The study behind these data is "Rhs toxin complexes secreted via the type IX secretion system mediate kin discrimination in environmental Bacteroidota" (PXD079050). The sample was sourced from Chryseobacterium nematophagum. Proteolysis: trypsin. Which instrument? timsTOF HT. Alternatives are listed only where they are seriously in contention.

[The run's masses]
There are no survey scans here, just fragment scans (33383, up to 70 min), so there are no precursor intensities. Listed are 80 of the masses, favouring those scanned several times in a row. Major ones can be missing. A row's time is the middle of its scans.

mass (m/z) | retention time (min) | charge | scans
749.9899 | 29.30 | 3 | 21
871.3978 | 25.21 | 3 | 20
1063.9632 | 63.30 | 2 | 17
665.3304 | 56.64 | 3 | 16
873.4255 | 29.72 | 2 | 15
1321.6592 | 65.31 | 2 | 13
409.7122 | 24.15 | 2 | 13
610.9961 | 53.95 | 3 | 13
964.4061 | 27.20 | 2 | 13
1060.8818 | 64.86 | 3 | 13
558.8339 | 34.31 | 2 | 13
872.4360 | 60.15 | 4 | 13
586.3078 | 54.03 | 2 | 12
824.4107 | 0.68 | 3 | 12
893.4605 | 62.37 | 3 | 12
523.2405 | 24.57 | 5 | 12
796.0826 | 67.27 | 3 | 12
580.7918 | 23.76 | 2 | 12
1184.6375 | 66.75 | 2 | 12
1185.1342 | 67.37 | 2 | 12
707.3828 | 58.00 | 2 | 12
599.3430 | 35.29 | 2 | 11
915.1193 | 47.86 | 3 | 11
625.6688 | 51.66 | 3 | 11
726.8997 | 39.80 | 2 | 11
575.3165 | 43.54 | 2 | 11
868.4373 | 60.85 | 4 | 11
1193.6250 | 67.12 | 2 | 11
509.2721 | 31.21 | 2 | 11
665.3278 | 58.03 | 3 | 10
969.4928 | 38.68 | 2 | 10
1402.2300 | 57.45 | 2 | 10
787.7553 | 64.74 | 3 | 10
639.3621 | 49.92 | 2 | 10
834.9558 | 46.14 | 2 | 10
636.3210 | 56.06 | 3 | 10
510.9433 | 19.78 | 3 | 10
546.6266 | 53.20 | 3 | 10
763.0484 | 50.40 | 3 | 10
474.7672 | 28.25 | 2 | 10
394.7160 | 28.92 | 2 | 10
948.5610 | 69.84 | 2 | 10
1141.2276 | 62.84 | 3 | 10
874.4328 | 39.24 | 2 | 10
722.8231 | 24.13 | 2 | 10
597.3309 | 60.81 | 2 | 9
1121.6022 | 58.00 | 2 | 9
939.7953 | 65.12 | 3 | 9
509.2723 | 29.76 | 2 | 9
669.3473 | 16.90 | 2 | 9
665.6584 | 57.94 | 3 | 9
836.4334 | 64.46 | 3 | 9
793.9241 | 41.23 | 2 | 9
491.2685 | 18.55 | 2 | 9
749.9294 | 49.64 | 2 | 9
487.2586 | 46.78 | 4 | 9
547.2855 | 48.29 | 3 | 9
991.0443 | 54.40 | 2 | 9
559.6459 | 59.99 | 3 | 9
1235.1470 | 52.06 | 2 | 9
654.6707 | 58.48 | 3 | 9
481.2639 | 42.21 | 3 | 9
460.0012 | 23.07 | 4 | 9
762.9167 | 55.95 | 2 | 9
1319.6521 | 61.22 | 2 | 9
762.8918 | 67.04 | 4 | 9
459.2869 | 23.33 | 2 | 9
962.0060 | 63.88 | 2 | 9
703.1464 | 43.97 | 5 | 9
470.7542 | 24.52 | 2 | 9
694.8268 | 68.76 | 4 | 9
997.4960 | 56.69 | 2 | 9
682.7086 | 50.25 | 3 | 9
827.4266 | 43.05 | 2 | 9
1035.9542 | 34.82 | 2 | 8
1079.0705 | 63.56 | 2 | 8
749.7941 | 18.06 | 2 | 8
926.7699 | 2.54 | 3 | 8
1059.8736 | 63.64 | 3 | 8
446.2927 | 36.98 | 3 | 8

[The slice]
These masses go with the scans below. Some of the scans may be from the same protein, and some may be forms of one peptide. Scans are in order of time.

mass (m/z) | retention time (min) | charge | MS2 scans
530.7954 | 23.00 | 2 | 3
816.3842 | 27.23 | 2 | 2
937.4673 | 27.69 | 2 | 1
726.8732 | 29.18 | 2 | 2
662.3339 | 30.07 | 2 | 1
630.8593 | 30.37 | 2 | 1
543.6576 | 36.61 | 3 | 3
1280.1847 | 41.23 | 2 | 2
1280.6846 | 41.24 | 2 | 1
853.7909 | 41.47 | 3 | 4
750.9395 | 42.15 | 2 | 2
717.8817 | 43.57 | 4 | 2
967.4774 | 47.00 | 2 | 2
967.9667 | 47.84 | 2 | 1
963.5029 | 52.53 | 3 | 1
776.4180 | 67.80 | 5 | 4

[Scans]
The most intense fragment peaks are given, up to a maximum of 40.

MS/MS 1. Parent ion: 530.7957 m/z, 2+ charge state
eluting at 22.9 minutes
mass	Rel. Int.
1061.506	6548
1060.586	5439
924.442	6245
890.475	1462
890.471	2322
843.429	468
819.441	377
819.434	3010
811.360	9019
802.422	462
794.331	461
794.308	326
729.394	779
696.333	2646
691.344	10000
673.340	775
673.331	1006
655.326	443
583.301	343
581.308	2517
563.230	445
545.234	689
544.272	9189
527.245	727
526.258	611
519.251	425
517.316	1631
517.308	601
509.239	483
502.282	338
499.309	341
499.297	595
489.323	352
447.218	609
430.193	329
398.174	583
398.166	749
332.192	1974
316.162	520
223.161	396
Putative IDs:
1) GLAKFPDNAK (confidence 0.99)
Protein: Uncharacterized protein (D1632_11715, A0A3M7L8K2)
Peak annotations: y3 at 332.192 | int PDNA at 398.166 | y4-NH3 at 430.193 | y4 at 447.218 | b5-H2O at 499.297 | y9(2+) at 502.282 | b5 at 517.316 | y5-H2O at 526.258 | y5-NH3 at 527.245 | y5 at 544.272 | y6-H2O at 673.331 | y6 at 691.344 | b7 at 729.394 | y7 at 819.434 | b8 at 843.429 | y8 at 890.475

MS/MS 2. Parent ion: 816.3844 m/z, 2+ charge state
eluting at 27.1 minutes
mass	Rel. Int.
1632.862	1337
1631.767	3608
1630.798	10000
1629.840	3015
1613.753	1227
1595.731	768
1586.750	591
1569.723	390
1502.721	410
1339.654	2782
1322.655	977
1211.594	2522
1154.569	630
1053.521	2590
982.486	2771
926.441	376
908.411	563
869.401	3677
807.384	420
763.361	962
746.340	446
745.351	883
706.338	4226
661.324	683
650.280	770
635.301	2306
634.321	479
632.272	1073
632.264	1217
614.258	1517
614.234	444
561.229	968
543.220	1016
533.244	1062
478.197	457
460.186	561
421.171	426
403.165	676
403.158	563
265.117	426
Putative IDs:
1) EYQGTALYATGNTDK (confidence 0.99)
Protein: Uncharacterized protein (D1632_11715, A0A3M7L8K2)
Peak annotations: a2 at 265.117 | b3-H2O at 403.158 | b3 at 421.171 | b4-H2O at 460.186 | b4 at 478.197 | b5-H2O at 561.229 | b6-H2O at 632.264 | y6 at 635.301 | b6 at 650.280 | y13-H2O(2+) at 661.324 | y7 at 706.338 | b7-H2O at 745.351 | b7-NH3 at 746.340 | b7 at 763.361 | precursor-H2O(2+) at 807.384 | y8 at 869.401 | b8-H2O at 908.411 | y9 at 982.486 | y10 at 1053.521 | y11 at 1154.569 | y12 at 1211.594 | y13 at 1339.654 | y14 at 1502.721 | precursor at 1631.767

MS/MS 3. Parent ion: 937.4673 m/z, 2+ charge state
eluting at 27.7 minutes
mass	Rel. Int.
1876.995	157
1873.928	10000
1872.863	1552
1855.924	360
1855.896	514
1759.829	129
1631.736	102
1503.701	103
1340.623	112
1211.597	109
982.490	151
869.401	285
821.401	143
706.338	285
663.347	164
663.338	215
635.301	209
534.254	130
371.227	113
Putative IDs:
1) LKEYQGTALYATGNTDK isolated at M+1 (confidence 0.90)
Protein: Uncharacterized protein (D1632_11715, A0A3M7L8K2)
Peak annotations: b3 at 371.227 | y5 at 534.254 | y6 at 635.301 | y7 at 706.338 | y8 at 869.401 | y9 at 982.490 | y12 at 1211.597 | y15 at 1631.736 | y16 at 1759.829

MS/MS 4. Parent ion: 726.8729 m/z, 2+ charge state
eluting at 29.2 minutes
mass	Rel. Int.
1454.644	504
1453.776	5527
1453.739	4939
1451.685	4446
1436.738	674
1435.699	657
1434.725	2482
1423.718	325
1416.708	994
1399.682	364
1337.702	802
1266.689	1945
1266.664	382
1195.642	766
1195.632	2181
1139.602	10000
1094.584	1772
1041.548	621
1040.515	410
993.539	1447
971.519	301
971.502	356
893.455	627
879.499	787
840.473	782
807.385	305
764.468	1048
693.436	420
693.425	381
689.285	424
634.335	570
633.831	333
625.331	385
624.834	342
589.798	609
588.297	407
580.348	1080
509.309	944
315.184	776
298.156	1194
Putative IDs:
1) N[+0.9840]AATTNDAIASFKK (confidence 0.95)
Protein: Uncharacterized protein (D1632_11715, A0A3M7L8K2)
Peak annotations: y4 at 509.309 | y5 at 580.348 | y11-NH3(2+) at 589.798 | y12-H2O(2+) at 624.834 | y12-NH3(2+) at 625.331 | y12(2+) at 633.831 | b7 at 689.285 | y6 at 693.425 | y7 at 764.468 | y8 at 879.499 | y9 at 993.539 | y10 at 1094.584 | y11 at 1195.632 | y12 at 1266.664 | y13 at 1337.702

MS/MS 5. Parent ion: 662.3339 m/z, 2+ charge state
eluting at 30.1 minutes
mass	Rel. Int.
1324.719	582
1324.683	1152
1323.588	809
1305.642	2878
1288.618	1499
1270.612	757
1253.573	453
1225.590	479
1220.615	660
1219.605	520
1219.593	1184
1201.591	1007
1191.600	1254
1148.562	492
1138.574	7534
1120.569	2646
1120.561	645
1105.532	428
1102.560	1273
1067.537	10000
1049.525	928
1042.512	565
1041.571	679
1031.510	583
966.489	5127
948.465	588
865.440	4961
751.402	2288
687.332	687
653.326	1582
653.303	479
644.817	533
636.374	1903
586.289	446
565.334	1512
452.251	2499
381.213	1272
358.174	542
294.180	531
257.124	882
Putative IDs:
1) NAATTNDAIASFK (confidence 0.99)
Protein: Uncharacterized protein (D1632_11715, A0A3M7L8K2)
Peak annotations: b3 at 257.124 | y2 at 294.180 | b4 at 358.174 | y3 at 381.213 | y4 at 452.251 | y5 at 565.334 | y6 at 636.374 | precursor-H2O(2+) at 653.326 | y7 at 751.402 | y8 at 865.440 | y9 at 966.489 | y10-H2O at 1049.525 | y10 at 1067.537 | y11-H2O at 1120.561 | y11 at 1138.574 | y12-H2O at 1191.600

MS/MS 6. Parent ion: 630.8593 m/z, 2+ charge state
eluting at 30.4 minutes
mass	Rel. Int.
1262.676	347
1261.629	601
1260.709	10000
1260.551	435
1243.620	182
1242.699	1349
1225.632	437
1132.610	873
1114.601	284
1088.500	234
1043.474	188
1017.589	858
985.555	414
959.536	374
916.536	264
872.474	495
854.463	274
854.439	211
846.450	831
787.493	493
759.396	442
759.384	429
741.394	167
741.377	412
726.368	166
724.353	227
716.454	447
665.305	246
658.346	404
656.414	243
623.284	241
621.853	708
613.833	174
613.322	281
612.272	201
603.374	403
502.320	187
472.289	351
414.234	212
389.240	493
Putative IDs:
1) KN[+0.9840]TEALTIIEK (confidence 0.99)
Protein: Uncharacterized protein (D1632_11715, A0A3M7L8K2)
Peak annotations: y3 at 389.240 | y4 at 502.320 | y5 at 603.374 | precursor-H2O(2+) at 621.853 | b6 at 658.346 | y6 at 716.454 | b7-H2O at 741.377 | b7 at 759.384 | y7 at 787.493 | b8-H2O at 854.463 | b8 at 872.474 | y8 at 916.536 | b9 at 985.555 | y9 at 1017.589 | b10 at 1114.601 | y10 at 1132.610 | precursor at 1260.709

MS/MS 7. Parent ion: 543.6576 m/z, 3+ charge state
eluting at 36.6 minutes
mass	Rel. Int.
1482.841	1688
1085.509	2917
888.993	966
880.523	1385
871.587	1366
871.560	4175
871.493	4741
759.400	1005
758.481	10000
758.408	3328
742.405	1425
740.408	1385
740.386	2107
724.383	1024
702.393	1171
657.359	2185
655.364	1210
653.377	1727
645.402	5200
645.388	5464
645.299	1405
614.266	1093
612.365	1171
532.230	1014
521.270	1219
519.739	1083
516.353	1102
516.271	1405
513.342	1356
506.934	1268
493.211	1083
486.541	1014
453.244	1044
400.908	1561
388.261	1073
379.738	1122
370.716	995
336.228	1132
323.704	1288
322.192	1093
Putative IDs:
1) KNTEALTIIEKGLAK (confidence 0.99)
Protein: Uncharacterized protein (D1632_11715, A0A3M7L8K2)
Peak annotations: y7(2+) at 379.738 | y4 at 388.261 | y5 at 516.353 | b11-H2O(2+) at 612.365 | y6 at 645.388 | b6 at 657.359 | b7-H2O at 740.386 | b7 at 758.408 | y7 at 758.481 | b8 at 871.493 | y8 at 871.560 | b14 at 1482.841

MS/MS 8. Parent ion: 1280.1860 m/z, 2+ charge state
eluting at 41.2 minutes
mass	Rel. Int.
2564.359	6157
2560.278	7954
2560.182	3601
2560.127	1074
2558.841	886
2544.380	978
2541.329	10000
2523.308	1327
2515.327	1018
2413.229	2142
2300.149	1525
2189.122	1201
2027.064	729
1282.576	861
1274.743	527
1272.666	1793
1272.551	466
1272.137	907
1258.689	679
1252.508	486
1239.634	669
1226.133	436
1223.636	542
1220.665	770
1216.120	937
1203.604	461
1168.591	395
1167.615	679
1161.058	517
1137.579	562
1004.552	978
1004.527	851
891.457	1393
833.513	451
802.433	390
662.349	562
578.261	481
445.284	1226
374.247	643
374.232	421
Putative IDs:
1) LKEYQGTALYATGNTDKFLANLK (confidence 0.99)
Protein: Uncharacterized protein (D1632_11715, A0A3M7L8K2)
Peak annotations: y4 at 445.284 | b5 at 662.349 | y7 at 833.513 | b8 at 891.457 | y19-H2O(2+) at 1004.527 | b9 at 1004.552 | b10 at 1167.615 | y11 at 1220.665 | y22(2+) at 1223.636 | y20 at 2189.122 | b21 at 2300.149 | b22 at 2413.229

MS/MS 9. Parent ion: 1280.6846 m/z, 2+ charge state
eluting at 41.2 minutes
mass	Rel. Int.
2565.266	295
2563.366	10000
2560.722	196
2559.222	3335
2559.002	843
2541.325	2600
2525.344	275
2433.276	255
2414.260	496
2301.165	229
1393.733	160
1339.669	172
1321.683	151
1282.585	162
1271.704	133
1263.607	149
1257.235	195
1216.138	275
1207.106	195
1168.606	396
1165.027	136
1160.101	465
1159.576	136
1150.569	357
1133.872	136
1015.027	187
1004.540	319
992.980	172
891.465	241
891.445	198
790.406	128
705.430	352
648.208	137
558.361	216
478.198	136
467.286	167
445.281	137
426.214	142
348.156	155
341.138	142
Putative IDs:
1) LKEYQGTALYATGDTDKFLANLK (confidence 0.90)
Protein: Uncharacterized protein (D1632_11715, A0A3M7L8K2) (or a close relative)
Peak annotations: y4 at 445.281 | y5 at 558.361 | y6 at 705.430 | b8 at 891.465 | b18-H2O(2+) at 992.980 | b9 at 1004.540 | b10-NH3 at 1150.569 | y21(2+) at 1160.101 | b12-H2O at 1321.683 | b12 at 1339.669 | y13 at 1393.733 | b21 at 2301.165 | b22 at 2414.260

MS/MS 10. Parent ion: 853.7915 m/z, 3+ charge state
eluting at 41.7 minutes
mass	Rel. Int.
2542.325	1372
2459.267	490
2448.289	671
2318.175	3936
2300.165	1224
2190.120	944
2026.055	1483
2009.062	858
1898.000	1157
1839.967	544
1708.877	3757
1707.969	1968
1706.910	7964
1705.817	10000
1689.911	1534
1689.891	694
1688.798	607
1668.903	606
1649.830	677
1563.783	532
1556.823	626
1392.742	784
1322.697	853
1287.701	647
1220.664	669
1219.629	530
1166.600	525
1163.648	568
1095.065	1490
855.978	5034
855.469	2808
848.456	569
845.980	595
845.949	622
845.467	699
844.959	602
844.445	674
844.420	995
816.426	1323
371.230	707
Putative IDs:
1) LKEYQGTALYATGNTDKFLANLK (confidence 0.90)
Protein: Uncharacterized protein (D1632_11715, A0A3M7L8K2)
Peak annotations: b3 at 371.230 | y20(2+) at 1095.065 | y10 at 1163.648 | y11 at 1220.664 | y13 at 1392.742 | y15 at 1668.903 | y18 at 1898.000 | y19-NH3 at 2009.062 | y19 at 2026.055 | b21 at 2300.165 | y21 at 2318.175

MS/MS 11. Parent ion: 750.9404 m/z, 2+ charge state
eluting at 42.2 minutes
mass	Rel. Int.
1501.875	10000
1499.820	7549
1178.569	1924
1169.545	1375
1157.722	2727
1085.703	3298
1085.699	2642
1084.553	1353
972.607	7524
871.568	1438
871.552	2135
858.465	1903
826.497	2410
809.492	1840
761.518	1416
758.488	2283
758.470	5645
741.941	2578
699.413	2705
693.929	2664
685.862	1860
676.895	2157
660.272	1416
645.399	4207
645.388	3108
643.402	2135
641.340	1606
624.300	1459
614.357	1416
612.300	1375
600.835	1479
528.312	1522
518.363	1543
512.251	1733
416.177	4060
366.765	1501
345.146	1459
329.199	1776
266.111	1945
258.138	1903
Relative to scan 7, the neutral mass is about 128.08 Da lighter. Shared peaks include that scan's y6, y7 and y8.
Putative IDs:
1) NTEALTIIEKGLAK (confidence 0.99)
Protein: Uncharacterized protein (D1632_11715, A0A3M7L8K2)
Peak annotations: b3 at 345.146 | b4 at 416.177 | b6-H2O at 612.300 | y12(2+) at 643.402 | y6 at 645.388 | precursor-H2O(2+) at 741.941 | y7 at 758.470 | y8 at 871.568 | y9 at 972.607 | y10 at 1085.699

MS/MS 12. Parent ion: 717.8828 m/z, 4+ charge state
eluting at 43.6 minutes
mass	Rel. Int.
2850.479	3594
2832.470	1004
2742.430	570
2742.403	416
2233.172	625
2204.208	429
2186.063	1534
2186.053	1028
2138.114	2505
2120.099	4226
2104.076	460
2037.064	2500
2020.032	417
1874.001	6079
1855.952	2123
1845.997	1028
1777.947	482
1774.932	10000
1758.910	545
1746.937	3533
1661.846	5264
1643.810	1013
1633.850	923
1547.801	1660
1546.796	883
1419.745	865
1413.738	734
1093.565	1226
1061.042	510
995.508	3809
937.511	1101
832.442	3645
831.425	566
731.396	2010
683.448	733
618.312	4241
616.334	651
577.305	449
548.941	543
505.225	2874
Putative IDs:
1) KAIELKPDMANAHQNLVYTIIGDDAK (confidence 0.90)
Protein: Uncharacterized protein (D1632_11715, A0A3M7L8K2)
Peak annotations: y5 at 505.225 | y6 at 618.312 | b6 at 683.448 | y7 at 731.396 | b15(2+) at 831.425 | y8 at 832.442 | b17(2+) at 937.511 | y9 at 995.508 | b19-NH3(2+) at 1061.042 | b13 at 1419.745 | b14 at 1547.801 | a15 at 1633.850 | b15 at 1661.846 | a16 at 1746.937 | b16 at 1774.932 | a17 at 1845.997 | b17 at 1874.001 | b18-NH3 at 2020.032 | b18 at 2037.064 | b19-H2O at 2120.099 | b19 at 2138.114 | y20 at 2186.053 | b20-H2O at 2233.172

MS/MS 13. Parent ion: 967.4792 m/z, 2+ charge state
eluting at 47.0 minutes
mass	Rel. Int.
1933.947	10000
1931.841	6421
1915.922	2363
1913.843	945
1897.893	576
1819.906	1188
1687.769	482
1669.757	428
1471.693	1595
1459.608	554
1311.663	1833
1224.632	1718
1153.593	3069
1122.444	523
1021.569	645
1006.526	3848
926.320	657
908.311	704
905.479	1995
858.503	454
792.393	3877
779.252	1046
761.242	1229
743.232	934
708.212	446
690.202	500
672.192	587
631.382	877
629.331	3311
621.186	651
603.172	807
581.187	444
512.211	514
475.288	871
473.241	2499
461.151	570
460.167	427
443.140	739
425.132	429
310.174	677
Putative IDs:
1) NPNDATNWYNLGVLQSK (confidence 0.90)
Protein: Uncharacterized protein (D1632_11715, A0A3M7L8K2)
Peak annotations: y4 at 475.288 | b5 at 512.211 | y6 at 631.382 | y8 at 858.503 | y9 at 1021.569 | y16 at 1819.906 | precursor at 1933.947

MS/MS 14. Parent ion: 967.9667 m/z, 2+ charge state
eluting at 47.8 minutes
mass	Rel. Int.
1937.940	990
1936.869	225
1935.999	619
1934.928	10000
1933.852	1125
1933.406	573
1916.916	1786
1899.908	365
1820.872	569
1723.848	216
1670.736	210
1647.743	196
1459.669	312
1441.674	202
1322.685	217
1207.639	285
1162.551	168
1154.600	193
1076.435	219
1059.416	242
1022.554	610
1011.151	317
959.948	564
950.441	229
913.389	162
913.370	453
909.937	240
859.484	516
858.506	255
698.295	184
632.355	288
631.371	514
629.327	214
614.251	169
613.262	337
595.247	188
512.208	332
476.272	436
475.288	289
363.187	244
Relative to scan 13, the neutral mass is about 0.97 Da heavier. The peaks in common include that scan's b5. Moved by the same mass: scan 13's y4 to 476.272, y6 to 632.355, y8 to 859.484, y9 to 1022.554, y16 to 1820.872.
Putative IDs:
1) NPNDATNWYNLGVLQ[+0.9840]SK (confidence 0.95)
Protein: Uncharacterized protein (D1632_11715, A0A3M7L8K2)
Peak annotations: y3 at 363.187 | y4 at 476.272 | b5 at 512.208 | b6-H2O at 595.247 | b6 at 613.262 | y6 at 632.355 | y8 at 859.484 | b8 at 913.389 | y9 at 1022.554 | b9-NH3 at 1059.416 | b9 at 1076.435 | y11 at 1322.685 | b13-H2O at 1441.674 | b13 at 1459.669 | y15 at 1723.848 | y16 at 1820.872 | precursor at 1934.928

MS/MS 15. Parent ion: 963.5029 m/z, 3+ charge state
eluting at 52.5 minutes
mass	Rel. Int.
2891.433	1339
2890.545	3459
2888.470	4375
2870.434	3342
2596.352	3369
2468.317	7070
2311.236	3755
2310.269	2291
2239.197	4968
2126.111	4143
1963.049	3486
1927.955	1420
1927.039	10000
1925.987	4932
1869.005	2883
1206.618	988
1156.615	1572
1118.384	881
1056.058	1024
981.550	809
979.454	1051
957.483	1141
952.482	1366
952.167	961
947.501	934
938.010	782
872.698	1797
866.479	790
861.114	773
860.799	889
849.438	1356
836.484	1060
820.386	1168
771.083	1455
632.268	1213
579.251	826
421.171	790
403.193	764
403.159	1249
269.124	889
Putative IDs:
1) EYQGTALYATGDTDKFLANLKEQLAK (confidence 0.60)
Protein: Uncharacterized protein (D1632_11715, A0A3M7L8K2) (or a close relative), if the peptide is right
Peak annotations: b3-H2O at 403.159 | b3 at 421.171 | b5 at 579.251 | b6-H2O at 632.268 | y17-NH3(2+) at 938.010 | precursor-H2O(3+) at 957.483 | b9-H2O at 979.454 | y18 at 1963.049 | y19 at 2126.111 | y20 at 2239.197 | y21 at 2310.269 | y23 at 2468.317 | y24 at 2596.352 | precursor at 2888.470

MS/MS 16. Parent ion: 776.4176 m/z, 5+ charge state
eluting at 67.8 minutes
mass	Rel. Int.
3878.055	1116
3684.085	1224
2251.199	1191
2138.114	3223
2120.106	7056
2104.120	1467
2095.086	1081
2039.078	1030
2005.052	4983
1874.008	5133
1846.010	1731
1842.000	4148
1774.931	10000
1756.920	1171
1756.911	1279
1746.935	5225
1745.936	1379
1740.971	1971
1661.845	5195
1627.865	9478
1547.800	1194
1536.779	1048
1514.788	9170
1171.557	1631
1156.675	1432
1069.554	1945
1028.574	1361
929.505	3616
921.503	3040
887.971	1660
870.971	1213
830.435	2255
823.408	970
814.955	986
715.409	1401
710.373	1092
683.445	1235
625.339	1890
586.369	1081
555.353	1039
Relative to scan 12, this peptide measures about 1009.55 Da heavier. The peaks in common include that scan's b6, b14, b15, b16, b17 and b19. Shifted by that mass: scan 12's y5 to 1514.788 (y14 here), y6 to 1627.865 (y15 here), y7 to 1740.971 (y16 here), y8 to 1842.000 (y17 here), y9 to 2005.052 (y18 here).
Putative IDs:
1) KAIELKPDMANAHQNLVYTIIGDDAKVVDEINALR (confidence 0.99)
Protein: Uncharacterized protein (D1632_11715, A0A3M7L8K2)
Peak annotations: b5 at 555.353 | y5 at 586.369 | b17(3+) at 625.339 | b6 at 683.445 | b13(2+) at 710.373 | y6 at 715.409 | y7 at 830.435 | y16(2+) at 870.971 | b16(2+) at 887.971 | y17(2+) at 921.503 | y8 at 929.505 | y9 at 1028.574 | b19(2+) at 1069.554 | y10 at 1156.675 | y14 at 1514.788 | b14 at 1547.800 | y15 at 1627.865 | b15 at 1661.845 | y16 at 1740.971 | a16 at 1746.935 | b16-H2O at 1756.920 | b16 at 1774.931 | y17 at 1842.000 | a17 at 1846.010 | b17 at 1874.008 | y18 at 2005.052 | y19 at 2104.120 | b19-H2O at 2120.106 | b19 at 2138.114 | b20 at 2251.199 | precursor at 3878.055

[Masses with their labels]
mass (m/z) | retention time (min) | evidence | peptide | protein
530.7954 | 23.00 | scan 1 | GLAKFPDNAK | Uncharacterized protein (A0A3M7L8K2)
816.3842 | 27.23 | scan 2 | EYQGTALYATGNTDK | Uncharacterized protein (A0A3M7L8K2)
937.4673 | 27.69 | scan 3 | LKEYQGTALYATGNTDK isolated at M+1 | Uncharacterized protein (A0A3M7L8K2)
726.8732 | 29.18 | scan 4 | N[+0.9840]AATTNDAIASFKK | Uncharacterized protein (A0A3M7L8K2)
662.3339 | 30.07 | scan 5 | NAATTNDAIASFK | Uncharacterized protein (A0A3M7L8K2)
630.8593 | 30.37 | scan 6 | KN[+0.9840]TEALTIIEK | Uncharacterized protein (A0A3M7L8K2)
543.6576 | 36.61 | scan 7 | KNTEALTIIEKGLAK | Uncharacterized protein (A0A3M7L8K2)
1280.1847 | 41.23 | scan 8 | LKEYQGTALYATGNTDKFLANLK | Uncharacterized protein (A0A3M7L8K2)
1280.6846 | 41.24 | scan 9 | LKEYQGTALYATGDTDKFLANLK | Uncharacterized protein (A0A3M7L8K2) (or a close relative)
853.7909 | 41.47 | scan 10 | LKEYQGTALYATGNTDKFLANLK | Uncharacterized protein (A0A3M7L8K2)
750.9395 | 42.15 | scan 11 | NTEALTIIEKGLAK | Uncharacterized protein (A0A3M7L8K2)
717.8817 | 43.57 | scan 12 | KAIELKPDMANAHQNLVYTIIGDDAK | Uncharacterized protein (A0A3M7L8K2)
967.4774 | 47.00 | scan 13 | NPNDATNWYNLGVLQSK | Uncharacterized protein (A0A3M7L8K2)
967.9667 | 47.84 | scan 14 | NPNDATNWYNLGVLQ[+0.9840]SK | Uncharacterized protein (A0A3M7L8K2)
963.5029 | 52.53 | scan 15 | EYQGTALYATGDTDKFLANLKEQLAK (uncertain) | Uncharacterized protein (A0A3M7L8K2) (or a close relative), if the peptide is right
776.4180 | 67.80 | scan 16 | KAIELKPDMANAHQNLVYTIIGDDAKVVDEINALR | Uncharacterized protein (A0A3M7L8K2)

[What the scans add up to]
- Scans 1, 2, 3, 4, 5, 6, 7, 8, 9, 10, 11, 12, 13, 14 and 16: 13 peptides of Uncharacterized protein (D1632_11715, A0A3M7L8K2). These scans cover residues 159-202 and 208-272 of its 343 residues. 1 of the peptides could also come from a close relative. Scan 15 may belong here too.